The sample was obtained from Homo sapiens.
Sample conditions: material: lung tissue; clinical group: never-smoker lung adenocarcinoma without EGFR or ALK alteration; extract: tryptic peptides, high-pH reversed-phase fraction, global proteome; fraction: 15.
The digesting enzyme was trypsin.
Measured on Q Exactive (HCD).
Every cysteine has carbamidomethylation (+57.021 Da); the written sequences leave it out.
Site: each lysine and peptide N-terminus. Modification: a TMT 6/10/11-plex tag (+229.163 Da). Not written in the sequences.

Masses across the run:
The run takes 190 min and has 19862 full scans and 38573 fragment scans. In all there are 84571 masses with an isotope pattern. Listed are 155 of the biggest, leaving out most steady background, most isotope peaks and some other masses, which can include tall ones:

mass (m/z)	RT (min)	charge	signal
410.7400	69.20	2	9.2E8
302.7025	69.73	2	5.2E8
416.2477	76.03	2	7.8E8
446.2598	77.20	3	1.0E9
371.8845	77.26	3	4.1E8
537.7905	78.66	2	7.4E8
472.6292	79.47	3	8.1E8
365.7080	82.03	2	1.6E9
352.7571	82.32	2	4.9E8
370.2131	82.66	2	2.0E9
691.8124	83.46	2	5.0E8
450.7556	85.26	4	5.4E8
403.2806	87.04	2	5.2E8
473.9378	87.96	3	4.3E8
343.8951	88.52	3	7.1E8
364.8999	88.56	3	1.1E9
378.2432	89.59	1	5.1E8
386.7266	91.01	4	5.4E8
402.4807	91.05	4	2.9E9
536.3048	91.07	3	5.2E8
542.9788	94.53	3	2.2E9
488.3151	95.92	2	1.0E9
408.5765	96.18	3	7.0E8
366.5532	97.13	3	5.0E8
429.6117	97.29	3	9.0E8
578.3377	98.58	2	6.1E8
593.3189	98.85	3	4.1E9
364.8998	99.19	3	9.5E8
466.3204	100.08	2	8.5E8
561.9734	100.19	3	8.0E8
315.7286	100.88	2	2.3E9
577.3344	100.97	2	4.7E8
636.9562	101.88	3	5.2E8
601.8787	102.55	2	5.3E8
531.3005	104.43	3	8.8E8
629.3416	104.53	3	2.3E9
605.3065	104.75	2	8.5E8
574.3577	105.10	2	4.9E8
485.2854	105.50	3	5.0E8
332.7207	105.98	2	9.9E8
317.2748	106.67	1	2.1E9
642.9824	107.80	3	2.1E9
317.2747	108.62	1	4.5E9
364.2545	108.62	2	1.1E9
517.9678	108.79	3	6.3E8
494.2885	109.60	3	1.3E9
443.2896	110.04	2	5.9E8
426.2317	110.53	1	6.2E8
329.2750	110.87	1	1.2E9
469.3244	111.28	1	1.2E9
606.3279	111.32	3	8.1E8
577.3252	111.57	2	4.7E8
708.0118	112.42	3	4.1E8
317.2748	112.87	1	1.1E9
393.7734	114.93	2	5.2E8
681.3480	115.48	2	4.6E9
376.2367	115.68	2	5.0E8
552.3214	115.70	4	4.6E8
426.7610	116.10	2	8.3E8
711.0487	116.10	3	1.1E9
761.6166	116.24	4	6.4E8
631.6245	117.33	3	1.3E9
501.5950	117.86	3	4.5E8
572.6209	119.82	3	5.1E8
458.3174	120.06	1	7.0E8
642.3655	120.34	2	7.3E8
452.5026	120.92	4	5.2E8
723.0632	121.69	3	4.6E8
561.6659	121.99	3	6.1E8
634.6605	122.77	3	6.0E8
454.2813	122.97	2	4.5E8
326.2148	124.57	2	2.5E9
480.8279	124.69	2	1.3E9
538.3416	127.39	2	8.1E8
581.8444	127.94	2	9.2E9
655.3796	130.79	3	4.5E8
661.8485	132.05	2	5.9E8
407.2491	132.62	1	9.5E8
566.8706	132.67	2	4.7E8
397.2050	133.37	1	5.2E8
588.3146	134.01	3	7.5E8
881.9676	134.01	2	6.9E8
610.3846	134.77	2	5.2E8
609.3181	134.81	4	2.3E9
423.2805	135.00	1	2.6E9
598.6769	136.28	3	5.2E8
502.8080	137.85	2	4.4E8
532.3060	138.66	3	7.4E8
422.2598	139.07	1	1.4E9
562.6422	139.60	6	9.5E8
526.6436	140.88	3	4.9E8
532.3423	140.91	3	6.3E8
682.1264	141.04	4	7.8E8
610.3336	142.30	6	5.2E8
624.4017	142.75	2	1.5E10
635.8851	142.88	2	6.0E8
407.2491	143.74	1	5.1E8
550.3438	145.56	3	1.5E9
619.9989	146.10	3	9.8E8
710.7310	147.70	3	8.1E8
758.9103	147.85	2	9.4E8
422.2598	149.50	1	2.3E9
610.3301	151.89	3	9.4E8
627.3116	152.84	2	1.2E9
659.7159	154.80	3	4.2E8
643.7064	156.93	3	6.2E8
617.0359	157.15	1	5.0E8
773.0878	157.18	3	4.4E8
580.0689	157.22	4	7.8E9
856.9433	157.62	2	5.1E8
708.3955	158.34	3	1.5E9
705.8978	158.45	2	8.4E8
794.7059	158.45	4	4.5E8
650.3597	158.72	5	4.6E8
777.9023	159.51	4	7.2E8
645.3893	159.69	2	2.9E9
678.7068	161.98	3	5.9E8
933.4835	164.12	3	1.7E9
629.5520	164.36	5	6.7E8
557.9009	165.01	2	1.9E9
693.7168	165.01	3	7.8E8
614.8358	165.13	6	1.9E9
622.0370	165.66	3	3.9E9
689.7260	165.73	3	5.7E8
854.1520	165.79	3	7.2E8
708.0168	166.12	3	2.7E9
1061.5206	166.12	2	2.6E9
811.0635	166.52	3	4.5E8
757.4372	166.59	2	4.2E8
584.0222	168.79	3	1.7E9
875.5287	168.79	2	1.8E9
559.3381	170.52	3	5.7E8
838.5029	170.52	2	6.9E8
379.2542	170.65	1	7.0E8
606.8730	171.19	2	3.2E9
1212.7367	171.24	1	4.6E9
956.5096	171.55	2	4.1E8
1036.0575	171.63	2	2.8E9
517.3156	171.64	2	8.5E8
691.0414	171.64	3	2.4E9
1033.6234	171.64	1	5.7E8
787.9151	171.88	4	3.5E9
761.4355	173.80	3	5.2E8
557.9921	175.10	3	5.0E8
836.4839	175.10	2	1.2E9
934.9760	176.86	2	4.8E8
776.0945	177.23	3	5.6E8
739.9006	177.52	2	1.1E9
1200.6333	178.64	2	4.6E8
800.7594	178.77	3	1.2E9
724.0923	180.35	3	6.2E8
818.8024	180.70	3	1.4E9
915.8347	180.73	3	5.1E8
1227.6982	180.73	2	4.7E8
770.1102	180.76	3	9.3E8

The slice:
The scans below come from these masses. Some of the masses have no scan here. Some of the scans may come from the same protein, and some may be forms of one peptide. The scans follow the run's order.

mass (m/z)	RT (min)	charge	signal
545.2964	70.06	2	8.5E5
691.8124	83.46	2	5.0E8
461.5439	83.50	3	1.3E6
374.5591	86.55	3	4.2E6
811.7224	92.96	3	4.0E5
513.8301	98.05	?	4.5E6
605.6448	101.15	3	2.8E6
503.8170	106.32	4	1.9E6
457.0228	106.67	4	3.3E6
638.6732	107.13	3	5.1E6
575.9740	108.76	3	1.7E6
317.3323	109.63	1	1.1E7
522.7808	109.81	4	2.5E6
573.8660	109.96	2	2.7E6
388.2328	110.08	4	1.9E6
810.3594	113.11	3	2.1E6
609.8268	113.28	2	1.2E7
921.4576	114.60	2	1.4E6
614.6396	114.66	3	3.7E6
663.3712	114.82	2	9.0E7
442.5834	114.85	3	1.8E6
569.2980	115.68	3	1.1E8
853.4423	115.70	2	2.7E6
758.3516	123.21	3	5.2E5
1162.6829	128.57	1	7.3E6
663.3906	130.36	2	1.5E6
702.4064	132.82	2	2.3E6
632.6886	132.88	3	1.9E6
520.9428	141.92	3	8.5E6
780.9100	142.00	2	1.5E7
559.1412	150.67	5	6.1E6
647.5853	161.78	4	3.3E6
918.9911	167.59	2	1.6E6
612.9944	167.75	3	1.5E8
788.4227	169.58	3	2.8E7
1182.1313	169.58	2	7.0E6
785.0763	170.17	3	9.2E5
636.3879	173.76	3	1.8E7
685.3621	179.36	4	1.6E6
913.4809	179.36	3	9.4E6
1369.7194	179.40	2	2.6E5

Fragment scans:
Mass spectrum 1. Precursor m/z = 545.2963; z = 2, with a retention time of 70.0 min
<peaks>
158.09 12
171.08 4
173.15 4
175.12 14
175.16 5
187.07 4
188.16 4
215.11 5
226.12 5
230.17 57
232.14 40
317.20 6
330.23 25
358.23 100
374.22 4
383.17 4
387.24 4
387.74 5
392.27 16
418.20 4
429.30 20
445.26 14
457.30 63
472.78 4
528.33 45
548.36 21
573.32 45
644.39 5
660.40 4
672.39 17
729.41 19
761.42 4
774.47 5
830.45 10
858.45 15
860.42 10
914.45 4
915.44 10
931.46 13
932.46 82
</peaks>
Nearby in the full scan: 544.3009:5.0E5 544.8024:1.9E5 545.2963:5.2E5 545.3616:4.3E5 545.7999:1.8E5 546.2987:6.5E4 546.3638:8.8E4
Likeliest peptide: SGAQVGEGR
ID confidence: 99%
Fragment matches: 158.09 -> y1-NH3 | 175.12 -> y1 | 215.11 -> y2-NH3 | 230.17 -> cleaved tag | 232.14 -> y2 | 317.20 -> b1 | 374.22 -> b2 | 418.20 -> y4 | 445.26 -> b3 | 573.32 -> b4 | 644.39 -> a5 | 672.39 -> b5 | 729.41 -> b6 | 830.45 -> a7 | 858.45 -> b7

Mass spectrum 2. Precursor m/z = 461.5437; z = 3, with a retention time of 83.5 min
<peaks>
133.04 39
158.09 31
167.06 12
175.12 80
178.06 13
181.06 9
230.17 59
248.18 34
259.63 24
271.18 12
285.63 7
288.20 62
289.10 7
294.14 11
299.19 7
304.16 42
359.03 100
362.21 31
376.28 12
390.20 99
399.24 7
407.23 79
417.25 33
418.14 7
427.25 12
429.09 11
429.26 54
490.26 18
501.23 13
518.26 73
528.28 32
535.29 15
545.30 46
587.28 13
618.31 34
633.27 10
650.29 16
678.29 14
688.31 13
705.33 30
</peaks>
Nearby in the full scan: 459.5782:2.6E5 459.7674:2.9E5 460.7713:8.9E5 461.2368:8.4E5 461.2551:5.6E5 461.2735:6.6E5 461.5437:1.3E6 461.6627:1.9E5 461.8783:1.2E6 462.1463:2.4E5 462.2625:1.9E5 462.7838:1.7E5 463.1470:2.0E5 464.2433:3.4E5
Likeliest peptide: CQCCQELR
ID confidence: 99%
Fragment matches: 133.04 -> imm. C(cam) | 158.09 -> y1-NH3 | 175.12 -> y1 | 230.17 -> cleaved tag | 271.18 -> y2-NH3 | 288.20 -> y2 | 289.10 -> internal-QC | 362.21 -> a1 | 390.20 -> b1 | 399.24 -> y3-H2O | 417.25 -> y3 | 418.14 -> internal-CQE | 490.26 -> a2 | 501.23 -> b2-NH3 | 518.26 -> b2 | 528.28 -> y4-NH3 | 545.30 -> y4 | 650.29 -> a3 | 678.29 -> b3 | 688.31 -> y5-NH3 | 705.33 -> y5

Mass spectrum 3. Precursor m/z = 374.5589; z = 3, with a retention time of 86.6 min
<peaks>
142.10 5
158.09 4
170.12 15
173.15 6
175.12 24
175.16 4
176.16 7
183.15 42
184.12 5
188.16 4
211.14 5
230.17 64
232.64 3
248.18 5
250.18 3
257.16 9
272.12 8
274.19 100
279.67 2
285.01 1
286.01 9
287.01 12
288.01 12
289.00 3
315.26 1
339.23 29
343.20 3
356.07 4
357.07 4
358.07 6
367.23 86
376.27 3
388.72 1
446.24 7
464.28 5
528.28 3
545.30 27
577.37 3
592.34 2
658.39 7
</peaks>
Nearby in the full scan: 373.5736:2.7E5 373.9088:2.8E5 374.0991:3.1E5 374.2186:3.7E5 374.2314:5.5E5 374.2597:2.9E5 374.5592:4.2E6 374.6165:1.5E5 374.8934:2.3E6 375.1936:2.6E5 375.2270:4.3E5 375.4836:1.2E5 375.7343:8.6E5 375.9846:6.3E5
Likeliest peptide: HPIVGDVR
ID confidence: 99%
Fragment matches: 158.09 -> y1-NH3 | 175.12 -> y1 | 183.15 -> internal-PI-CO | 184.12 -> b1(2+) | 211.14 -> internal-PI | 230.17 -> cleaved tag | 232.64 -> b2(2+) | 257.16 -> y2-NH3 | 272.12 -> internal-VGD | 274.19 -> y2 | 339.23 -> a1 | 367.23 -> b1 | 446.24 -> y4 | 464.28 -> b2 | 528.28 -> y5-NH3 | 545.30 -> y5 | 577.37 -> b3 | 658.39 -> y6

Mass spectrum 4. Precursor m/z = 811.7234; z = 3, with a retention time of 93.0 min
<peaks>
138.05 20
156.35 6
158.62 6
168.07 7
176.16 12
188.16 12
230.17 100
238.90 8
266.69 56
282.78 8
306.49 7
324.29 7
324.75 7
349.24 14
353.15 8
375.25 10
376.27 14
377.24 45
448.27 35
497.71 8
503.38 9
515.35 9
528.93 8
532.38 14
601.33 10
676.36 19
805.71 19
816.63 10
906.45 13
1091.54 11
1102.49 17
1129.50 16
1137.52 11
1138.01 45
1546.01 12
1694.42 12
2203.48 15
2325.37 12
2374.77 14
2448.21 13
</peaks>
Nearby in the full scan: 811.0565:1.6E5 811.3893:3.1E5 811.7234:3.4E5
Likeliest peptide: FANNTEGQCGTCTNDRK selected as M+2
ID confidence: 90%
Fragment matches: 230.17 -> cleaved tag | 266.69 -> y2(2+) | 349.24 -> a1 | 376.27 -> y1 | 377.24 -> b1 | 448.27 -> b2 | 515.35 -> y2-NH3 | 532.38 -> y2 | 676.36 -> b4 | 906.45 -> b6

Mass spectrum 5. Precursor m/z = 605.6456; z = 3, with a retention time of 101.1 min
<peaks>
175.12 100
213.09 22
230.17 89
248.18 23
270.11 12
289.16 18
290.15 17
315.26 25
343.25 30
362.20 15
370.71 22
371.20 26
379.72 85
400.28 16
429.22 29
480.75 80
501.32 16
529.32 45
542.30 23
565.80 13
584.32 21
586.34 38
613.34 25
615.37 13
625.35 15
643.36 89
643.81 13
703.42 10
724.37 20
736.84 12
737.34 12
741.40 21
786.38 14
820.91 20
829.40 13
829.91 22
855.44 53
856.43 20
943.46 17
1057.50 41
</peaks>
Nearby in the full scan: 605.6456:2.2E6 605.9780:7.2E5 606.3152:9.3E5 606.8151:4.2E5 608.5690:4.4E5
Likeliest peptide: LGEGGPDSDQAIRDR
ID confidence: 99%
Fragment matches: 175.12 -> y1 | 213.09 -> internal-PD | 230.17 -> cleaved tag | 270.11 -> internal-GPD | 290.15 -> y2 | 315.26 -> a1 | 343.25 -> b1 | 370.71 -> y6-H2O(2+) | 371.20 -> y6-NH3(2+) | 379.72 -> y6(2+) | 400.28 -> b2 | 429.22 -> y3-NH3 | 480.75 -> y8(2+) | 501.32 -> a3 | 529.32 -> b3 | 542.30 -> y4-NH3 | 586.34 -> b4 | 613.34 -> y5-NH3 | 615.37 -> a5 | 625.35 -> b5-H2O | 643.36 -> b5 | 643.81 -> y12(2+) | 736.84 -> y14(2+) | 737.34 -> y14(2+) iso1 | 741.40 -> y6-NH3 | 820.91 -> b14(2+) | 855.44 -> b7 | 856.43 -> y7-NH3 | 943.46 -> y8-NH3 | 1057.50 -> b9

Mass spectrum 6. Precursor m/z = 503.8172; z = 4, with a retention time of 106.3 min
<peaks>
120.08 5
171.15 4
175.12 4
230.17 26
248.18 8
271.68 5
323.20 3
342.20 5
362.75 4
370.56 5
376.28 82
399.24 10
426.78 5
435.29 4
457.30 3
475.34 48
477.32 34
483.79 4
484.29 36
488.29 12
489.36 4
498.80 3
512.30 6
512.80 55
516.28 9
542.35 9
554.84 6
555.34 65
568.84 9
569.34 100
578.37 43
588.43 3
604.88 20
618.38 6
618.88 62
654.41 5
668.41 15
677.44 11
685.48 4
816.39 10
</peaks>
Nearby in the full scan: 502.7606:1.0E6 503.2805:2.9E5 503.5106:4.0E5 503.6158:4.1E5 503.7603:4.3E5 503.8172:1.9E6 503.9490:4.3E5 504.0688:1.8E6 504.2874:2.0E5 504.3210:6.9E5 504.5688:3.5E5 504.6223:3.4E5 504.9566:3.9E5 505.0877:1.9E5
Likeliest peptide: KHQDGLVVVTTK
ID confidence: 99%
Fragment matches: 230.17 -> cleaved tag | 323.20 -> b4(3+) | 342.20 -> b5(3+) | 362.75 -> b2(2+) | 376.28 -> y1 | 426.78 -> b3(2+) | 477.32 -> y2 | 484.29 -> b4(2+) | 512.80 -> b5(2+) | 569.34 -> b6(2+) | 578.37 -> y3 | 618.88 -> b7(2+) | 668.41 -> b8(2+) | 677.44 -> y4

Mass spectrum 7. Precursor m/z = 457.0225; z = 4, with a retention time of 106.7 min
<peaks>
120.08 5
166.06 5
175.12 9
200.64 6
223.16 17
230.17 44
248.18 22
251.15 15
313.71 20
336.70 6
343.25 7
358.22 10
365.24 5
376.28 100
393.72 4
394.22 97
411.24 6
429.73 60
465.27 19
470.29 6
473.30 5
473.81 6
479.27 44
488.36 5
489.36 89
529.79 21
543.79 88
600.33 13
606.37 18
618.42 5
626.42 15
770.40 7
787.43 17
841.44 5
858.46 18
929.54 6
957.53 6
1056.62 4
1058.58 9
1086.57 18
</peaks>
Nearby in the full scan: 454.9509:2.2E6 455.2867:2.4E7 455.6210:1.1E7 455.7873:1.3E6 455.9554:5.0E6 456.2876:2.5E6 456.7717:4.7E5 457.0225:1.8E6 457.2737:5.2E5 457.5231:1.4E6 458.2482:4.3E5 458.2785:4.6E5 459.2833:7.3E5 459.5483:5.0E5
Likeliest peptide: RTANDAVELHIK
ID confidence: 99%
Fragment matches: 223.16 -> internal-LH-CO | 230.17 -> cleaved tag | 251.15 -> internal-LH | 313.71 -> y3(2+) | 336.70 -> b4(2+) | 376.28 -> y1 | 394.22 -> b5(2+) | 429.73 -> b6(2+) | 470.29 -> b2-NH3 | 479.27 -> b7(2+) | 489.36 -> y2 | 543.79 -> b8(2+) | 600.33 -> b9(2+) | 626.42 -> y3 | 770.40 -> b5-NH3 | 787.43 -> b5 | 841.44 -> b6-NH3 | 858.46 -> b6 | 929.54 -> a7 | 957.53 -> b7 | 1058.58 -> a8 | 1086.57 -> b8

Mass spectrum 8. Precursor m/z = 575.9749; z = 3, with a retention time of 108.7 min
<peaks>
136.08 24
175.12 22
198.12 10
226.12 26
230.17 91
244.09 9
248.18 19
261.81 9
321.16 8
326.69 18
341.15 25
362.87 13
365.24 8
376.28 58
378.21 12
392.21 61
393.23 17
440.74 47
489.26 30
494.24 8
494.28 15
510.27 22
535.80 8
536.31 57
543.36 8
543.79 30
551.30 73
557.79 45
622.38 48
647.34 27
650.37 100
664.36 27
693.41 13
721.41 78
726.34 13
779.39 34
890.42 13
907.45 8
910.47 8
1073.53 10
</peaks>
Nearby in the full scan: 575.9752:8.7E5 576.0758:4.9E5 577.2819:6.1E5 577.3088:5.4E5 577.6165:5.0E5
Likeliest peptide: YTGVAPQDQCK selected as M+1
ID confidence: 99%
Fragment matches: 136.08 -> imm. Y | 198.12 -> internal-PQ-CO | 226.12 -> internal-PQ | 230.17 -> cleaved tag | 244.09 -> internal-QD | 341.15 -> internal-PQD | 365.24 -> a1 | 376.28 -> y1 | 392.21 -> y8(3+) | 393.23 -> b1 | 494.24 -> y6-NH3(2+) | 494.28 -> b2 | 536.31 -> y2 | 551.30 -> b3 | 622.38 -> a4 | 647.34 -> y3-NH3 | 650.37 -> b4 | 664.36 -> y3 | 693.41 -> a5 | 721.41 -> b5 | 779.39 -> y4 | 890.42 -> y5-NH3 | 907.45 -> y5

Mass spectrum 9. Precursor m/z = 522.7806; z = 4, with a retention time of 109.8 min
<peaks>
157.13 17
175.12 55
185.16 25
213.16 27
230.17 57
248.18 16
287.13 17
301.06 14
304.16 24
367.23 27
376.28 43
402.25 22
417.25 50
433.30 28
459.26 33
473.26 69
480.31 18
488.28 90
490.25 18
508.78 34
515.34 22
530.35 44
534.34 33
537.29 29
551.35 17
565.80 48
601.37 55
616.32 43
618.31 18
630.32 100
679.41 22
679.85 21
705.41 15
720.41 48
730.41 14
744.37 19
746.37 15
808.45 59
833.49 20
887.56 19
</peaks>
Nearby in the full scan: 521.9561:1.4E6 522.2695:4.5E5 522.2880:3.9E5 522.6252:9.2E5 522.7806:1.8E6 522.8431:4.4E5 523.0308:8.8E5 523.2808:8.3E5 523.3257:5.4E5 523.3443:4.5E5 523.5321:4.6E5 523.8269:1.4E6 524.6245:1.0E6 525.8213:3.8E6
Likeliest peptide: HLAQEHAGGEVELAIER
ID confidence: 99%
Fragment matches: 175.12 -> y1 | 230.17 -> cleaved tag | 287.13 -> y2-NH3 | 304.16 -> y2 | 367.23 -> b1 | 417.25 -> y3 | 473.26 -> b6(2+) | 480.31 -> b2 | 488.28 -> y4 | 508.78 -> b7(2+) | 537.29 -> b8(2+) | 551.35 -> b3 | 565.80 -> b9(2+) | 601.37 -> y5 | 630.32 -> b10(2+) | 679.41 -> b4 | 679.85 -> b11(2+) | 730.41 -> y6 | 744.37 -> b12(2+) | 808.45 -> b5

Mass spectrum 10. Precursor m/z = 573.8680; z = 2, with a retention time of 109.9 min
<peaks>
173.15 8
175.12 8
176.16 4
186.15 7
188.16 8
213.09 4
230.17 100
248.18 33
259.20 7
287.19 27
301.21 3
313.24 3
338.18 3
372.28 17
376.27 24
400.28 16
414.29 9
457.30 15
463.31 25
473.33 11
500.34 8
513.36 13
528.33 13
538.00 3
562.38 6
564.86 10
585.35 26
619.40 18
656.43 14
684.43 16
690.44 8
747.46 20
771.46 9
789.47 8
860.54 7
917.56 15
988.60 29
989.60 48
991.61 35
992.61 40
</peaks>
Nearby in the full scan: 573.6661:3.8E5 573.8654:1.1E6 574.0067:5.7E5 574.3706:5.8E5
Likeliest peptide: GLGAGVSK
ID confidence: 99%
Fragment matches: 230.17 -> cleaved tag | 259.20 -> a1 | 287.19 -> b1 | 372.28 -> a2 | 376.27 -> y1 | 400.28 -> b2 | 457.30 -> b3 | 463.31 -> y2 | 500.34 -> a4 | 528.33 -> b4 | 562.38 -> y3 | 564.86 -> parent-H2O(2+) | 585.35 -> b5 | 619.40 -> y4 | 656.43 -> a6 | 684.43 -> b6 | 690.44 -> y5 | 747.46 -> y6 | 771.46 -> b7 | 860.54 -> y7

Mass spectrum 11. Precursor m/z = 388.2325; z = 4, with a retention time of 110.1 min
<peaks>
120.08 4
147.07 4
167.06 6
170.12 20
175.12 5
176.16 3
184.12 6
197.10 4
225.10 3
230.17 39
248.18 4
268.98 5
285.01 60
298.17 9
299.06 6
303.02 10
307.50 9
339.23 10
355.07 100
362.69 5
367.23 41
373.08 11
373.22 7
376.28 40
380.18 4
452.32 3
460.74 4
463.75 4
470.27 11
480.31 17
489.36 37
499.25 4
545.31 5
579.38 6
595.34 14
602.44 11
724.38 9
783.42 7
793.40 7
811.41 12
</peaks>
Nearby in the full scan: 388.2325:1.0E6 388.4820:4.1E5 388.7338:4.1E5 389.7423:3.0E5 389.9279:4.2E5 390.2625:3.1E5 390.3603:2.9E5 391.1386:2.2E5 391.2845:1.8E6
Likeliest peptide: HLDESHLLK
ID confidence: 99%
Fragment matches: 184.12 -> b1(2+) | 230.17 -> cleaved tag | 298.17 -> b3(2+) | 339.23 -> a1 | 362.69 -> b4(2+) | 367.23 -> b1 | 376.28 -> y1 | 452.32 -> a2 | 480.31 -> b2 | 489.36 -> y2 | 595.34 -> b3 | 602.44 -> y3 | 724.38 -> b4 | 783.42 -> a5 | 793.40 -> b5-H2O | 811.41 -> b5

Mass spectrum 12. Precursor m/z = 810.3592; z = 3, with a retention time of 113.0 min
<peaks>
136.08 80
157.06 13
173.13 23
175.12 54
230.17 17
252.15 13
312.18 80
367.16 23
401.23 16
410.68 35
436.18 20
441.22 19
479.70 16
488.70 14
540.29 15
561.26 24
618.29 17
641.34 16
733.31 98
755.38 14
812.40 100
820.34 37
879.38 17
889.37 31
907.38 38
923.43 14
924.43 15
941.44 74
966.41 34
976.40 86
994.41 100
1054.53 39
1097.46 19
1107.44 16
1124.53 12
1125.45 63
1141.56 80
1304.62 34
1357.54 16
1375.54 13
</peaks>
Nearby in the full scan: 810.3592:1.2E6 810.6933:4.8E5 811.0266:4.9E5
Likeliest peptide: GNCGDSSSMYSLEGNTVEHR
ID confidence: 99%
Fragment matches: 136.08 -> imm. Y | 175.12 -> y1 | 230.17 -> cleaved tag | 312.18 -> y2 | 401.23 -> b2 | 441.22 -> y3 | 540.29 -> y4 | 561.26 -> b3 | 618.29 -> b4 | 641.34 -> y5 | 733.31 -> b5 | 755.38 -> y6 | 812.40 -> y7 | 820.34 -> b6 | 879.38 -> a7 | 889.37 -> b7-H2O | 907.38 -> b7 | 923.43 -> y8-H2O | 941.44 -> y8 | 966.41 -> a8 | 976.40 -> b8-H2O | 994.41 -> b8 | 1054.53 -> y9 | 1097.46 -> a9 | 1107.44 -> b9-H2O | 1124.53 -> y10-NH3 | 1125.45 -> b9 | 1141.56 -> y10 | 1304.62 -> y11 | 1357.54 -> b11-H2O | 1375.54 -> b11

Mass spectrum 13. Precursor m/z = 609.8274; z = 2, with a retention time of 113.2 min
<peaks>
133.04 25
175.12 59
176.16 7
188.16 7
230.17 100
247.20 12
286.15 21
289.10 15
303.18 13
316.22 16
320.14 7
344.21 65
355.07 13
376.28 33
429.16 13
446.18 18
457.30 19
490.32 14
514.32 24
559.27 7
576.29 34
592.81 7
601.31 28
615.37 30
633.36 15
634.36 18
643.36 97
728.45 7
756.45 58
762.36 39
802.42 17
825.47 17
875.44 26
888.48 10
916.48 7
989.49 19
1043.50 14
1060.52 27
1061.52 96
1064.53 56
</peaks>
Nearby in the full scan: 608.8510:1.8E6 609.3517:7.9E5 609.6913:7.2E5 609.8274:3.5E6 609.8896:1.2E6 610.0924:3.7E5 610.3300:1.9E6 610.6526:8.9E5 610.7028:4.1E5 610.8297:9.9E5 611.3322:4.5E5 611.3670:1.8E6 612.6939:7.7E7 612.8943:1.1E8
Likeliest peptide: NLGELCQR
ID confidence: 99%
Fragment matches: 133.04 -> imm. C(cam) | 175.12 -> y1 | 230.17 -> cleaved tag | 286.15 -> y2-NH3 | 289.10 -> internal-CQ | 303.18 -> y2 | 316.22 -> a1 | 344.21 -> b1 | 446.18 -> y3-NH3 | 457.30 -> b2 | 514.32 -> b3 | 559.27 -> y4-NH3 | 576.29 -> y4 | 601.31 -> parent-NH3(2+) | 615.37 -> a4 | 643.36 -> b4 | 728.45 -> a5 | 756.45 -> b5 | 762.36 -> y6 | 875.44 -> y7 | 888.48 -> a6 | 916.48 -> b6

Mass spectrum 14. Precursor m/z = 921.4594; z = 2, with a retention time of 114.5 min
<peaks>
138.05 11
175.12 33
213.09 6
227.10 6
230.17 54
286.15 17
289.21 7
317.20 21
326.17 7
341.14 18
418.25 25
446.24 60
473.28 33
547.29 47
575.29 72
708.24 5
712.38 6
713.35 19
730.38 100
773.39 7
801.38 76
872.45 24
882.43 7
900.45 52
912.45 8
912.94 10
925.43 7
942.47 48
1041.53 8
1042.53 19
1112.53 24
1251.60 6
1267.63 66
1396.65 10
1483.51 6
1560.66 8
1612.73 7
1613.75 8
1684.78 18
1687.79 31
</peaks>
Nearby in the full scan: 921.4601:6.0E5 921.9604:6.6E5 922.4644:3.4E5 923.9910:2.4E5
Likeliest peptide: SEEPEVPDQEGLQR
ID confidence: 99%
Fragment matches: 175.12 -> y1 | 213.09 -> internal-PD | 227.10 -> internal-EP | 230.17 -> cleaved tag | 286.15 -> y2-NH3 | 289.21 -> a1 | 317.20 -> b1 | 326.17 -> internal-PEV | 341.14 -> internal-PDQ | 418.25 -> a2 | 446.24 -> b2 | 473.28 -> y4 | 547.29 -> a3 | 575.29 -> b3 | 712.38 -> y6-H2O | 713.35 -> y6-NH3 | 730.38 -> y6 | 773.39 -> a5 | 801.38 -> b5 | 872.45 -> a6 | 900.45 -> b6 | 912.45 -> parent-H2O(2+) | 912.94 -> parent-NH3(2+) | 925.43 -> y8-NH3 | 942.47 -> y8 | 1041.53 -> y9 | 1112.53 -> b8 | 1267.63 -> y11

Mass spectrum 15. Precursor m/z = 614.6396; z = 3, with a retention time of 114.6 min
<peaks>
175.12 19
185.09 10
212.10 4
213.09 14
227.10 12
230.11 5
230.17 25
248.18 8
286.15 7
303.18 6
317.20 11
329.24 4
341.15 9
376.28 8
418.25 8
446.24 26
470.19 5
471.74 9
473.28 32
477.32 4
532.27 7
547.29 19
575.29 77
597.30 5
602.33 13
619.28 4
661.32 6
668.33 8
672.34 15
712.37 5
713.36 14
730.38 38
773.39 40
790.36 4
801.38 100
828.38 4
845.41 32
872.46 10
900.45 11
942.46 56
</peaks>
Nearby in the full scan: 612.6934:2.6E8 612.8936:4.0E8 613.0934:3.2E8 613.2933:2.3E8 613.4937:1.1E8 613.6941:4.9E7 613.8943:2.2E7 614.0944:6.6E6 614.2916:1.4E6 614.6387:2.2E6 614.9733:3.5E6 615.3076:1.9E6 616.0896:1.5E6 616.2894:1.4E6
Same neutral mass as scan 14, at another charge and at about the same time. Recurring here: that scan's b2, b3, b5, b6, y1, y4, y6 and y8.
Likeliest peptide: SEEPEVPDQEGLQR
ID confidence: 99%
Fragment matches: 175.12 -> y1 | 185.09 -> internal-PD-CO | 213.09 -> internal-PD | 227.10 -> internal-EP | 230.17 -> cleaved tag | 286.15 -> y2-NH3 | 303.18 -> y2 | 317.20 -> b1 | 341.15 -> internal-PDQ | 418.25 -> a2 | 446.24 -> b2 | 470.19 -> internal-PDQE | 471.74 -> y8(2+) | 473.28 -> y4 | 547.29 -> a3 | 575.29 -> b3 | 602.33 -> y5 | 672.34 -> b4 | 712.37 -> y6-H2O | 713.36 -> y6-NH3 | 730.38 -> y6 | 773.39 -> a5 | 801.38 -> b5 | 828.38 -> y7-NH3 | 845.41 -> y7 | 872.46 -> a6 | 900.45 -> b6 | 942.46 -> y8
Another precursor seems to contribute: CAAEENCLASTAYR, 3+, precursor 615.62. Ions: 532.27 -> b3 | 597.30 -> y5 | 661.32 -> b4 | 668.33 -> y6 | 790.36 -> b5

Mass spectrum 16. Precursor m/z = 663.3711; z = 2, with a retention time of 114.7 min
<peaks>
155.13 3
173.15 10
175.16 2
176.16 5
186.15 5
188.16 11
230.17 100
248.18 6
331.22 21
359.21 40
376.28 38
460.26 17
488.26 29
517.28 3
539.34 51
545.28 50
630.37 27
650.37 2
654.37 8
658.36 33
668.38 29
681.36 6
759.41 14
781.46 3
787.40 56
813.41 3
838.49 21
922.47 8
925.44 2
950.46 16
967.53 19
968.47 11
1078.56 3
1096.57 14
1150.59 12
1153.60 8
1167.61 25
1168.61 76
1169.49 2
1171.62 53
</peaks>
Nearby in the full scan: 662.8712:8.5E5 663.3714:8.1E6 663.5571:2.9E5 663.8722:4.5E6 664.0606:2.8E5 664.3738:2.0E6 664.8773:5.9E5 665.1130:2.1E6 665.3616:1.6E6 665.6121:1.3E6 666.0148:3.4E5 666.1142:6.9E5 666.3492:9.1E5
Likeliest peptide: EEGIEYK
ID confidence: 99%
Fragment matches: 230.17 -> cleaved tag | 331.22 -> a1 | 359.21 -> b1 | 376.28 -> y1 | 460.26 -> a2 | 488.26 -> b2 | 517.28 -> a3 | 539.34 -> y2 | 545.28 -> b3 | 630.37 -> a4 | 650.37 -> y3-H2O | 654.37 -> parent-H2O(2+) | 658.36 -> b4 | 668.38 -> y3 | 759.41 -> a5 | 781.46 -> y4 | 787.40 -> b5 | 838.49 -> y5 | 922.47 -> a6 | 950.46 -> b6 | 967.53 -> y6

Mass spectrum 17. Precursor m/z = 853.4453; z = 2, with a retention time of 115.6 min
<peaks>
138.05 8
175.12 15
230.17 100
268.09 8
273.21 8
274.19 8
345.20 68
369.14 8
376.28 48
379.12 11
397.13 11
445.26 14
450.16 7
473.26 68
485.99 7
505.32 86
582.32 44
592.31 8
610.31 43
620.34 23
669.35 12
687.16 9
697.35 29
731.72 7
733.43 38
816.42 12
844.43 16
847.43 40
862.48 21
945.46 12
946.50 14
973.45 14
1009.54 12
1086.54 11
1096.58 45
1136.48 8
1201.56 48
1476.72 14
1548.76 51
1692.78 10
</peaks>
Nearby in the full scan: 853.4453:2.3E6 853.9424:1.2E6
Likeliest peptide: DQHSFELDEK
ID confidence: 99%
Fragment matches: 230.17 -> cleaved tag | 345.20 -> b1 | 376.28 -> y1 | 445.26 -> a2 | 473.26 -> b2 | 505.32 -> y2 | 582.32 -> a3 | 592.31 -> b3-H2O | 610.31 -> b3 | 620.34 -> y3 | 669.35 -> a4 | 697.35 -> b4 | 733.43 -> y4 | 862.48 -> y5 | 945.46 -> a6 | 973.45 -> b6 | 1009.54 -> y6 | 1086.54 -> b7 | 1096.58 -> y7 | 1201.56 -> b8

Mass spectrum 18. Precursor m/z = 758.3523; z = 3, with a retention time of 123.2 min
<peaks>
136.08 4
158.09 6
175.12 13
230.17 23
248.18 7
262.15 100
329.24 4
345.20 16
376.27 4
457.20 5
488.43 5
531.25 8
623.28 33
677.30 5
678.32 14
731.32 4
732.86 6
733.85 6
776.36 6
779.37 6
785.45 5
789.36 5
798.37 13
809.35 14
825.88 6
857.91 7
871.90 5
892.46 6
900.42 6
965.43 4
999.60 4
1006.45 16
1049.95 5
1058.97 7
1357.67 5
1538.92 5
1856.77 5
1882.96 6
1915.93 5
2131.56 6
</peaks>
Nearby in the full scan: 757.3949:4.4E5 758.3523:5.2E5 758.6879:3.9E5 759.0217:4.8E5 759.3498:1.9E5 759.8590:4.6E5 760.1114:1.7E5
Likeliest peptide: DYDADRQCQLTFGPDSR
ID confidence: 99%
Fragment matches: 136.08 -> imm. Y | 158.09 -> y1-NH3 | 175.12 -> y1 | 230.17 -> cleaved tag | 262.15 -> y2 | 345.20 -> b1 | 457.20 -> y4-NH3 | 531.25 -> y5 | 623.28 -> b3 | 678.32 -> y6 | 732.86 -> y12(2+) | 779.37 -> y7 | 789.36 -> b11-H2O(2+) | 798.37 -> b11(2+) | 809.35 -> b5 | 825.88 -> y14(2+) | 871.90 -> b12(2+) | 892.46 -> y8 | 900.42 -> b13(2+) | 965.43 -> b6 | 1006.45 -> b15(2+)

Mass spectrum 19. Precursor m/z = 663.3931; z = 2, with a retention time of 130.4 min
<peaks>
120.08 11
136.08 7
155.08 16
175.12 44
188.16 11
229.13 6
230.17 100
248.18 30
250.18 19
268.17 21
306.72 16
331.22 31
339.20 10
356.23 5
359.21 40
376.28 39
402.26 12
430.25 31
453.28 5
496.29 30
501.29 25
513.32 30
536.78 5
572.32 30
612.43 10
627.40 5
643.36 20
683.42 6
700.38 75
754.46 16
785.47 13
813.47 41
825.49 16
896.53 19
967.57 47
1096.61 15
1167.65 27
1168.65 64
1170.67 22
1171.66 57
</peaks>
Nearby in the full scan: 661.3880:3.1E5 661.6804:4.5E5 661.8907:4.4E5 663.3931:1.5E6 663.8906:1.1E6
Likeliest peptide: EAAAAGLPGLAR
ID confidence: 99%
Fragment matches: 155.08 -> internal-PG | 175.12 -> y1 | 229.13 -> y2-NH3 | 230.17 -> cleaved tag | 268.17 -> internal-GLP | 331.22 -> a1 | 339.20 -> internal-AGLP | 359.21 -> b1 | 402.26 -> a2 | 430.25 -> b2 | 496.29 -> y5-NH3 | 501.29 -> b3 | 513.32 -> y5 | 572.32 -> b4 | 643.36 -> b5 | 683.42 -> y7 | 700.38 -> b6 | 754.46 -> y8 | 785.47 -> a7 | 813.47 -> b7 | 825.49 -> y9 | 896.53 -> y10 | 967.57 -> y11

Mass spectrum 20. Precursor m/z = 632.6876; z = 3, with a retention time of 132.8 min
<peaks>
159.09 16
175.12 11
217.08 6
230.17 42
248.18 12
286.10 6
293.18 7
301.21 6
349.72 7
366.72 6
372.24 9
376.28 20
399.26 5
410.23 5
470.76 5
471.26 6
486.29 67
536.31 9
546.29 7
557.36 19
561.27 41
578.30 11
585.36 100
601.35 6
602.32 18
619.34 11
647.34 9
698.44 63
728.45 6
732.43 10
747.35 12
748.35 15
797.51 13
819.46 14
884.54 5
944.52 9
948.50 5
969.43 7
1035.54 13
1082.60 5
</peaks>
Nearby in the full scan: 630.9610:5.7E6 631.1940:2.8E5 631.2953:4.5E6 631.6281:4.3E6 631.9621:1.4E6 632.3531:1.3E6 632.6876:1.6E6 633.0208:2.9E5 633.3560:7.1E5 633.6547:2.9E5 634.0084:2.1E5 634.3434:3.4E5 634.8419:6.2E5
Likeliest peptide: AANVLVSESLM[+15.9949]CK
ID confidence: 90%
Fragment matches: 217.08 -> internal-SE | 230.17 -> cleaved tag | 301.21 -> b1 | 372.24 -> b2 | 376.28 -> y1 | 399.26 -> internal-VLVS | 486.29 -> b3 | 536.31 -> y2 | 557.36 -> a4 | 585.36 -> b4 | 619.34 -> y3-CH4SO | 647.34 -> y9-H2O(2+) | 698.44 -> b5 | 732.43 -> y4-CH4SO | 797.51 -> b6 | 819.46 -> y5-CH4SO | 884.54 -> b7 | 948.50 -> y6-CH4SO | 1035.54 -> y7-CH4SO | 1082.60 -> b9-H2O

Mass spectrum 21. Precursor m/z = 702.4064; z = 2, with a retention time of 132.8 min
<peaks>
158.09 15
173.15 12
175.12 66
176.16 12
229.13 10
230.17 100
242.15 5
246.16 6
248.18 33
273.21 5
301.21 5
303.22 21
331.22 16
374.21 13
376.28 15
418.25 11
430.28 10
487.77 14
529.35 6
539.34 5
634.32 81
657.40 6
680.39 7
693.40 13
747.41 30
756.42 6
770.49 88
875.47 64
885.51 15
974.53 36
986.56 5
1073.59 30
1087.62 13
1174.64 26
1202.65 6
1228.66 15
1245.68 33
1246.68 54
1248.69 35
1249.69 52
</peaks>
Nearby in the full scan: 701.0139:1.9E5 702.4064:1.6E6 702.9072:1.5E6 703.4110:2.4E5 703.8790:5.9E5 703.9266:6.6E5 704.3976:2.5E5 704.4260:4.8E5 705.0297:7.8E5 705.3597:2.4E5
Likeliest peptide: TSTDLQVLAAR
ID confidence: 99%
Fragment matches: 158.09 -> y1-NH3 | 175.12 -> y1 | 229.13 -> y2-NH3 | 230.17 -> cleaved tag | 242.15 -> internal-LQ | 246.16 -> y2 | 303.22 -> a1 | 331.22 -> b1 | 418.25 -> b2 | 430.28 -> y4 | 529.35 -> y5 | 634.32 -> b4 | 657.40 -> y6 | 693.40 -> parent-H2O(2+) | 747.41 -> b5 | 770.49 -> y7 | 875.47 -> b6 | 885.51 -> y8 | 974.53 -> b7 | 986.56 -> y9 | 1073.59 -> y10 | 1087.62 -> b8

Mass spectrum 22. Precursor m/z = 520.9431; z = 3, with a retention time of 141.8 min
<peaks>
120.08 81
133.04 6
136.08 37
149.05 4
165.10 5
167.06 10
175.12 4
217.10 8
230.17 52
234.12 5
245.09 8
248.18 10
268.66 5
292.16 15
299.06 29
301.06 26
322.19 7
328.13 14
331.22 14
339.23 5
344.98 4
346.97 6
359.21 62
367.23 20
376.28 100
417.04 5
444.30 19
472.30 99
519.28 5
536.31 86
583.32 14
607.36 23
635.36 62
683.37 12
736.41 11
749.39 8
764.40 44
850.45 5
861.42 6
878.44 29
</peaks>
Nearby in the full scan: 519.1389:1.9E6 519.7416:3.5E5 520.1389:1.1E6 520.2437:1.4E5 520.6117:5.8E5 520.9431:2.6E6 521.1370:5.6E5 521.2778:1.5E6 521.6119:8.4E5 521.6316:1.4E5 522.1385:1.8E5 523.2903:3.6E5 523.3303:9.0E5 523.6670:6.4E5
Likeliest peptide: ELYENFCK
ID confidence: 99%
Fragment matches: 120.08 -> imm. F | 133.04 -> imm. C(cam) | 136.08 -> imm. Y | 230.17 -> cleaved tag | 268.66 -> y2(2+) | 331.22 -> a1 | 359.21 -> b1 | 376.28 -> y1 | 444.30 -> a2 | 472.30 -> b2 | 519.28 -> y2-NH3 | 536.31 -> y2 | 607.36 -> a3 | 635.36 -> b3 | 683.37 -> y3 | 736.41 -> a4 | 764.40 -> b4 | 850.45 -> a5 | 861.42 -> b5-NH3 | 878.44 -> b5

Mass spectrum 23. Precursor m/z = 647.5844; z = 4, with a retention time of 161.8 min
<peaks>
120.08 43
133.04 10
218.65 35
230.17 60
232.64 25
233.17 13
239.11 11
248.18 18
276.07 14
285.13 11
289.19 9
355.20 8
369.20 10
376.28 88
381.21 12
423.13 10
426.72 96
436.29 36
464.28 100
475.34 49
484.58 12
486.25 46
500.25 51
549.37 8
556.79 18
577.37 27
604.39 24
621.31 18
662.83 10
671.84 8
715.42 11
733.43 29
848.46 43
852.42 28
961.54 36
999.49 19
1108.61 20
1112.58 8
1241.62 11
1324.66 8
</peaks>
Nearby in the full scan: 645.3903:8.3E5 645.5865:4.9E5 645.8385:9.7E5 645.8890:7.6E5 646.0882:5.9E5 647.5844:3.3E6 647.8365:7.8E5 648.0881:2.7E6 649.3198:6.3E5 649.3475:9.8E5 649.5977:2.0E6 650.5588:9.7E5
Likeliest peptide: PHLCDFLETHFLDEEVK
ID confidence: 99%
Fragment matches: 120.08 -> imm. F | 133.04 -> imm. C(cam) | 230.17 -> cleaved tag | 232.64 -> b2(2+) | 239.11 -> internal-TH | 276.07 -> internal-CD | 285.13 -> internal-HF | 289.19 -> b3(2+) | 369.20 -> b4(2+) | 376.28 -> y1 | 423.13 -> internal-CDF | 426.72 -> b5(2+) | 436.29 -> a2 | 464.28 -> b2 | 475.34 -> y2 | 500.25 -> b6(2+) | 549.37 -> a3 | 556.79 -> b7(2+) | 577.37 -> b3 | 604.39 -> y3 | 621.31 -> b8(2+) | 662.83 -> b9-H2O(2+) | 671.84 -> b9(2+) | 715.42 -> y4-H2O | 733.43 -> y4 | 848.46 -> y5 | 852.42 -> b5 | 961.54 -> y6 | 999.49 -> b6 | 1108.61 -> y7 | 1112.58 -> b7 | 1241.62 -> b8 | 1324.66 -> b9-H2O

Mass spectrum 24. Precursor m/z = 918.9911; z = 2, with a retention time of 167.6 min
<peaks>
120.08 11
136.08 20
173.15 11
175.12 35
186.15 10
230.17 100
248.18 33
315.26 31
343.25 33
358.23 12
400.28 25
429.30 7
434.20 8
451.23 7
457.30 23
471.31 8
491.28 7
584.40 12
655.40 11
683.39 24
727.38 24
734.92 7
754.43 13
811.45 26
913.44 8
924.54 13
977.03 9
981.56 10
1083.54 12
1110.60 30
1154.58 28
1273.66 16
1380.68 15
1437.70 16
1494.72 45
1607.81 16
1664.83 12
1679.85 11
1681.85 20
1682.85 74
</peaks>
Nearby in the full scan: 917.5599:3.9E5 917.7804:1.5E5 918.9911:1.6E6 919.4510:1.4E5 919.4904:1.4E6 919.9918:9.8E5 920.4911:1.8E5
Likeliest peptide: LGGPEAGLGEYLFER
ID confidence: 99%
Fragment matches: 120.08 -> imm. F | 136.08 -> imm. Y | 175.12 -> y1 | 230.17 -> cleaved tag | 315.26 -> a1 | 343.25 -> b1 | 400.28 -> b2 | 429.30 -> a3 | 434.20 -> y3-NH3 | 451.23 -> y3 | 457.30 -> b3 | 655.40 -> a5 | 683.39 -> b5 | 727.38 -> y5 | 754.43 -> b6 | 811.45 -> b7 | 913.44 -> y7 | 924.54 -> b8 | 981.56 -> b9 | 1083.54 -> y9 | 1110.60 -> b10 | 1154.58 -> y10 | 1273.66 -> b11 | 1380.68 -> y12 | 1437.70 -> y13 | 1494.72 -> y14

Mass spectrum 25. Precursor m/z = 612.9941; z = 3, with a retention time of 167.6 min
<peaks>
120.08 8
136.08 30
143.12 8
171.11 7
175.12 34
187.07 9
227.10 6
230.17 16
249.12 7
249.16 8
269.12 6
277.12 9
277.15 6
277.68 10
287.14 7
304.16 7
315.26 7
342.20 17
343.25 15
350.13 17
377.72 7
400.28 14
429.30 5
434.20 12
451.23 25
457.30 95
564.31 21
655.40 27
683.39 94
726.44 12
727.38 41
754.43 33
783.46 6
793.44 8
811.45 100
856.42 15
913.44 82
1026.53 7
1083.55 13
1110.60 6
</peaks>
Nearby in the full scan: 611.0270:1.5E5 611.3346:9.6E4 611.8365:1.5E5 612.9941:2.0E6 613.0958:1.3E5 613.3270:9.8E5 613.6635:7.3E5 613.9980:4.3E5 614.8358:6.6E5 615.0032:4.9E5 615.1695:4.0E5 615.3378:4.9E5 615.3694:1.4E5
Same neutral mass as scan 24, in a different charge state and at about the same time. The peaks in common include that scan's b6, b7, b10, y1, y3, y5, y7 and y9.
Likeliest peptide: LGGPEAGLGEYLFER
ID confidence: 99%
Fragment matches: 120.08 -> imm. F | 136.08 -> imm. Y | 143.12 -> internal-GL-CO | 171.11 -> internal-GL | 175.12 -> y1 | 187.07 -> internal-GE | 227.10 -> internal-PE | 230.17 -> cleaved tag | 249.12 -> internal-FE-CO | 249.16 -> internal-YL-CO | 277.12 -> internal-FE | 277.15 -> internal-YL | 287.14 -> y2-NH3 | 304.16 -> y2 | 315.26 -> a1 | 343.25 -> b1 | 350.13 -> internal-GEY | 400.28 -> b2 | 429.30 -> a3 | 434.20 -> y3-NH3 | 451.23 -> y3 | 457.30 -> b3 | 564.31 -> y4 | 655.40 -> a5 | 683.39 -> b5 | 726.44 -> a6 | 727.38 -> y5 | 754.43 -> b6 | 783.46 -> a7 | 793.44 -> b7-H2O | 811.45 -> b7 | 856.42 -> y6 | 913.44 -> y7 | 1026.53 -> y8 | 1083.55 -> y9 | 1110.60 -> b10

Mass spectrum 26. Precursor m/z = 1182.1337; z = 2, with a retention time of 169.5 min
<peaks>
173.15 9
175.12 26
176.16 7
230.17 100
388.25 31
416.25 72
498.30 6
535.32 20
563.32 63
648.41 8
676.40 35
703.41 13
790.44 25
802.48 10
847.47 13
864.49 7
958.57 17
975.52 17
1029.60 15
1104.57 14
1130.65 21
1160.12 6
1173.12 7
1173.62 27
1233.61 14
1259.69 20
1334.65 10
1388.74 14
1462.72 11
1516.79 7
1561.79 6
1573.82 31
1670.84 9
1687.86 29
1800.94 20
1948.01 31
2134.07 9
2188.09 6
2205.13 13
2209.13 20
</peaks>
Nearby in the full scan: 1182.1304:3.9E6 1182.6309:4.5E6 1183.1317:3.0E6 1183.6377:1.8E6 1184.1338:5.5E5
Likeliest peptide: WFLNGQEETAGVVSTNLIR
ID confidence: 99%
Fragment matches: 175.12 -> y1 | 230.17 -> cleaved tag | 388.25 -> a1 | 416.25 -> b1 | 498.30 -> y4-NH3 | 535.32 -> a2 | 563.32 -> b2 | 648.41 -> a3 | 676.40 -> b3 | 703.41 -> y6 | 790.44 -> b4 | 802.48 -> y7 | 847.47 -> b5 | 958.57 -> y9 | 975.52 -> b6 | 1029.60 -> y10 | 1104.57 -> b7 | 1130.65 -> y11 | 1173.12 -> parent-H2O(2+) | 1173.62 -> parent-NH3(2+) | 1233.61 -> b8 | 1259.69 -> y12 | 1334.65 -> b9 | 1388.74 -> y13 | 1462.72 -> b11 | 1516.79 -> y14 | 1561.79 -> b12 | 1573.82 -> y15 | 1670.84 -> y16-NH3 | 1687.86 -> y16 | 1800.94 -> y17 | 1948.01 -> y18

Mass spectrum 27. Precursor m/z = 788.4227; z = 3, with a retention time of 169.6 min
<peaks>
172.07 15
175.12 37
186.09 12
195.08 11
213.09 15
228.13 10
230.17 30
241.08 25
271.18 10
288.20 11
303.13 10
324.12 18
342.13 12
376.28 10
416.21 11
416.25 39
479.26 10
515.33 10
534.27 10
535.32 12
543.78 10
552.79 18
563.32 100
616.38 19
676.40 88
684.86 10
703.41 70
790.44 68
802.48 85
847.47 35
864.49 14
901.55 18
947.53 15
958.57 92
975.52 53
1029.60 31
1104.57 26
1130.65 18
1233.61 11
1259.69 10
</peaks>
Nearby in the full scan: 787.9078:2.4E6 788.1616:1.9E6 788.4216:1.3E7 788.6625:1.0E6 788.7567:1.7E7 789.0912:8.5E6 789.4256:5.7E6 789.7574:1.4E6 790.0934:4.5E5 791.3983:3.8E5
The same neutral mass as scan 26, in a different charge state and at about the same time. Shared peaks include that scan's b8, y1, y6, y7, y9, y10, y11 and y12.
Likeliest peptide: WFLNGQEETAGVVSTNLIR
ID confidence: 99%
Fragment matches: 172.07 -> internal-NG | 175.12 -> y1 | 186.09 -> internal-GQ | 228.13 -> internal-LN | 230.17 -> cleaved tag | 271.18 -> y2-NH3 | 288.20 -> y2 | 303.13 -> internal-STN | 416.21 -> internal-STNL | 416.25 -> b1 | 515.33 -> y4 | 535.32 -> a2 | 563.32 -> b2 | 616.38 -> y5 | 676.40 -> b3 | 703.41 -> y6 | 790.44 -> b4 | 802.48 -> y7 | 847.47 -> b5 | 901.55 -> y8 | 947.53 -> a6 | 958.57 -> y9 | 975.52 -> b6 | 1029.60 -> y10 | 1104.57 -> b7 | 1130.65 -> y11 | 1233.61 -> b8 | 1259.69 -> y12

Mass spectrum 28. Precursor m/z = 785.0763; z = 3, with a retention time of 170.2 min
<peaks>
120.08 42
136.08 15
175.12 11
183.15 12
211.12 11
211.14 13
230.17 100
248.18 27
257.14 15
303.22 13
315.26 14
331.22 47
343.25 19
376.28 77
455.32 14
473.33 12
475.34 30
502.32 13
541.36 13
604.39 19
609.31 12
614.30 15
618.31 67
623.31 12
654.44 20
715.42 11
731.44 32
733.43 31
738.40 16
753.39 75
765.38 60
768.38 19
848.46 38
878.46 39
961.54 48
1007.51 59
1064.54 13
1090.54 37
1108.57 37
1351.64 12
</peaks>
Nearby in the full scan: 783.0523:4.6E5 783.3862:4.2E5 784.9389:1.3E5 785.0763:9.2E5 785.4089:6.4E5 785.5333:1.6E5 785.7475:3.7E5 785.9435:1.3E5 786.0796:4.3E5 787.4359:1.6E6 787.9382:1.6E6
Compared with scan 23, the neutral mass is about 234.10 Da lighter. Recurring here: scan 23's y1, y2, y3, y4, y5 and y6. Shifted by that mass: that scan's b5 to 618.31 (b3 here), b6 to 765.38 (b4 here), b7 to 878.46 (b5 here), b8 to 1007.51 (b6 here).
Likeliest peptide: LCDFLETHFLDEEVK
ID confidence: 99%
Fragment matches: 120.08 -> imm. F | 230.17 -> cleaved tag | 315.26 -> a1 | 343.25 -> b1 | 376.28 -> y1 | 475.34 -> y2 | 604.39 -> y3 | 614.30 -> b8-H2O(2+) | 618.31 -> b3 | 623.31 -> b8(2+) | 715.42 -> y4-H2O | 733.43 -> y4 | 753.39 -> b10(2+) | 765.38 -> b4 | 848.46 -> y5 | 878.46 -> b5 | 961.54 -> y6 | 1007.51 -> b6 | 1090.54 -> b7-H2O | 1108.57 -> b7

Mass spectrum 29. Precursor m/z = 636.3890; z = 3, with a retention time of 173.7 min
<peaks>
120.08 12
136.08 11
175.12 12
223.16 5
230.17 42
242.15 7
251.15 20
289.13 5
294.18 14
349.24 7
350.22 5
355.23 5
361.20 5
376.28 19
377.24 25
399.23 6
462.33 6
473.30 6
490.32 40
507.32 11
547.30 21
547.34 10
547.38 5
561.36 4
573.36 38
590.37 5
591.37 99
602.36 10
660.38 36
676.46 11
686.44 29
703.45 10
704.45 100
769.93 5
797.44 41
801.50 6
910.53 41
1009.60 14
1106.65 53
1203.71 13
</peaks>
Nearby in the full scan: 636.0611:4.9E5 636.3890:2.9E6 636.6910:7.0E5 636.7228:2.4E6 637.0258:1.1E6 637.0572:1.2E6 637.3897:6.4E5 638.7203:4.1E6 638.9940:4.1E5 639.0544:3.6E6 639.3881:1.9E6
Likeliest peptide: FLTLPPVLHLQLMR
ID confidence: 99%
Fragment matches: 120.08 -> imm. F | 175.12 -> y1 | 223.16 -> internal-LH-CO | 230.17 -> cleaved tag | 242.15 -> internal-LQ | 251.15 -> internal-LH | 289.13 -> y2-NH3 | 294.18 -> internal-PPV | 349.24 -> a1 | 350.22 -> internal-VLH | 355.23 -> internal-LQL | 377.24 -> b1 | 399.23 -> y6(2+) | 462.33 -> a2 | 490.32 -> b2 | 547.30 -> y4 | 573.36 -> b3-H2O | 591.37 -> b3 | 602.36 -> y10(2+) | 660.38 -> y5 | 676.46 -> a4 | 686.44 -> b4-H2O | 704.45 -> b4 | 797.44 -> y6 | 801.50 -> b5 | 910.53 -> y7 | 1009.60 -> y8 | 1106.65 -> y9 | 1203.71 -> y10

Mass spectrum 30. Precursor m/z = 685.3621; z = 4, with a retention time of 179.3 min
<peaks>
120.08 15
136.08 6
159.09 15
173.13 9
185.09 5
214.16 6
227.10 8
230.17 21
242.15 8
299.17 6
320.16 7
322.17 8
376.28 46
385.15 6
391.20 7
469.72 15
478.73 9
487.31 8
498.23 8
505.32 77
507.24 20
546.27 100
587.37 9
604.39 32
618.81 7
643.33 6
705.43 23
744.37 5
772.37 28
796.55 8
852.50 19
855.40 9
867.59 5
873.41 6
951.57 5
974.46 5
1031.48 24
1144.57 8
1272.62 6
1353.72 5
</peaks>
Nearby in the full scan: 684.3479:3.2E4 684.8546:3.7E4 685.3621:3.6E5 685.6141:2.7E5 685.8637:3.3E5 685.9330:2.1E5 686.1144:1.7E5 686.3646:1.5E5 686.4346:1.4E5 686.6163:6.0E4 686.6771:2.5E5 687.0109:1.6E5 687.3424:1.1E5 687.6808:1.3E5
Likeliest peptide: GGSDPETTGIQIWSEVFTVEK
ID confidence: 99%
Fragment matches: 120.08 -> imm. F | 159.09 -> imm. W | 214.16 -> internal-IQ-CO | 227.10 -> internal-PE | 230.17 -> cleaved tag | 242.15 -> internal-IQ | 299.17 -> internal-GIQ | 376.28 -> y1 | 487.31 -> y2-H2O | 505.32 -> y2 | 546.27 -> b4 | 604.39 -> y3 | 643.33 -> b5 | 705.43 -> y4 | 744.37 -> a6 | 772.37 -> b6 | 852.50 -> y5 | 855.40 -> b7-H2O | 873.41 -> b7 | 951.57 -> y6 | 974.46 -> b8 | 1031.48 -> b9 | 1144.57 -> b10 | 1272.62 -> b11 | 1353.72 -> y9

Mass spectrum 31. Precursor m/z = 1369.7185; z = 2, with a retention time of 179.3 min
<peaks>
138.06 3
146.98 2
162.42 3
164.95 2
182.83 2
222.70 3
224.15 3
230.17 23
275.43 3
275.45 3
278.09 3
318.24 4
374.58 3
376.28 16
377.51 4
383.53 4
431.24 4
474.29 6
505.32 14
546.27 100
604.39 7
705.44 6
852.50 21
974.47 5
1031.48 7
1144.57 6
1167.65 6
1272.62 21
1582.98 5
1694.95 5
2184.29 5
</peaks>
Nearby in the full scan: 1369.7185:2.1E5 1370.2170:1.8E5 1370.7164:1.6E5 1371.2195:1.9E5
Same neutral mass as scan 30, in a different charge state and at about the same time. The peaks in common include that scan's b9, b10, b11, y1, y2, y3, y4 and y5.
Likeliest peptide: GGSDPETTGIQIWSEVFTVEK
ID confidence: 99%
Fragment matches: 230.17 -> cleaved tag | 376.28 -> y1 | 431.24 -> b3 | 505.32 -> y2 | 546.27 -> b4 | 604.39 -> y3 | 705.44 -> y4 | 852.50 -> y5 | 974.47 -> b8 | 1031.48 -> b9 | 1144.57 -> b10 | 1167.65 -> y8 | 1272.62 -> b11

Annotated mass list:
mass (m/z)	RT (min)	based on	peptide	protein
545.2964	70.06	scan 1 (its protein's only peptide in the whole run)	SGAQVGEGR	LOXL4 (rests on one peptide)
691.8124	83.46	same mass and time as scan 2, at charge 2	CQCCQELR	MUC5AC
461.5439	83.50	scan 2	CQCCQELR	MUC5AC
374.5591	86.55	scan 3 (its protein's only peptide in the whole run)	HPIVGDVR	PHYKPL (rests on one peptide)
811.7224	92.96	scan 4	FANNTEGQCGTCTNDRK selected as M+2	MUC5AC
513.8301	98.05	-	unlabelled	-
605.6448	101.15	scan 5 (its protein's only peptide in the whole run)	LGEGGPDSDQAIRDR	FAM234A (rests on one peptide)
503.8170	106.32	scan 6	KHQDGLVVVTTK	MUC5AC
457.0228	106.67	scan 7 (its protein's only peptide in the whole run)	RTANDAVELHIK	PTGFRN (rests on one peptide)
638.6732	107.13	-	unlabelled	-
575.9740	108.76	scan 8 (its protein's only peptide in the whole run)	YTGVAPQDQCK selected as M+1	ADAMTS4 (rests on one peptide)
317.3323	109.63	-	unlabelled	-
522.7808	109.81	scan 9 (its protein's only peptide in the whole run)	HLAQEHAGGEVELAIER	ZNF579 (rests on one peptide)
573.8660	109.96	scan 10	GLGAGVSK	ARAP1
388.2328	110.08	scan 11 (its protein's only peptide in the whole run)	HLDESHLLK	KDM3A (rests on one peptide)
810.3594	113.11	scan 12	GNCGDSSSMYSLEGNTVEHR	MUC5AC
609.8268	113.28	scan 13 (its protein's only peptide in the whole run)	NLGELCQR	TANGO6 (or a close relative) (rests on one peptide)
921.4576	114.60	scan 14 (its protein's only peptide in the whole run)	SEEPEVPDQEGLQR	SPNS1 (rests on one peptide)
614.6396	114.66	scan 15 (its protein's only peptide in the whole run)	SEEPEVPDQEGLQR	SPNS1 (rests on one peptide)
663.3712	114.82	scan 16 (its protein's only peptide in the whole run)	EEGIEYK	DLD (rests on one peptide)
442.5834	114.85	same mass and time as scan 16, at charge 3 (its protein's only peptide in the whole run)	EEGIEYK	DLD (rests on one peptide)
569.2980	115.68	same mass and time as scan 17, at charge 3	DQHSFELDEK	ATL3
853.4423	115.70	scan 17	DQHSFELDEK	ATL3
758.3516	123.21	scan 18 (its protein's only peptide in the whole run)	DYDADRQCQLTFGPDSR	ADAMTS4 (rests on one peptide)
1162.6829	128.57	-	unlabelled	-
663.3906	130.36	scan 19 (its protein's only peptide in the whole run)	EAAAAGLPGLAR	CPD (rests on one peptide)
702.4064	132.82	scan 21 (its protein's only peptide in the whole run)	TSTDLQVLAAR	PLD4 (rests on one peptide)
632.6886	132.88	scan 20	AANVLVSESLM[+15.9949]CK	LYN
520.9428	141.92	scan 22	ELYENFCK	ATL3
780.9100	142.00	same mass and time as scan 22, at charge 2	ELYENFCK	ATL3
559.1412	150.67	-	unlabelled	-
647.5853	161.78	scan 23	PHLCDFLETHFLDEEVK	FTL
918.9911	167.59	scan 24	LGGPEAGLGEYLFER	FTL
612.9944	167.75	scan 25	LGGPEAGLGEYLFER	FTL
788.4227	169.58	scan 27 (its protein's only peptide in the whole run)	WFLNGQEETAGVVSTNLIR	HLA-DPB1 (rests on one peptide)
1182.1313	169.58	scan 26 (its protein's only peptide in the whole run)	WFLNGQEETAGVVSTNLIR	HLA-DPB1 (rests on one peptide)
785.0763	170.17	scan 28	LCDFLETHFLDEEVK	FTL
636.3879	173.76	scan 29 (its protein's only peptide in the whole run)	FLTLPPVLHLQLMR	USP7 (rests on one peptide)
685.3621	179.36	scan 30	GGSDPETTGIQIWSEVFTVEK	ATL3
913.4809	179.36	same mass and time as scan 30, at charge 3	GGSDPETTGIQIWSEVFTVEK	ATL3
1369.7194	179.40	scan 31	GGSDPETTGIQIWSEVFTVEK	ATL3

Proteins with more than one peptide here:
- Scans 2, 4, 6 and 12: 4 peptides of Mucin-5AC (MUC5AC, P98088). These scans cover residues 5055-5071, 5484-5495 and 5559-5586 of its 5654 residues.
- Scans 8 and 18: 2 peptides of A disintegrin and metalloproteinase with thrombospondin motifs 4 (ADAMTS4, O75173). These scans cover residues 442-458 and 610-620 of its 837 residues.
- Scans 17, 22, 30 and 31: 3 peptides of Atlastin-3 (ATL3, Q6DD88). These scans cover residues 35-44, 110-130 and 423-430 of its 541 residues.
- Scans 23, 24, 25 and 28: 3 peptides of Ferritin light chain (FTL, P02792). These scans cover residues 124-140 and 155-169 of its 175 residues.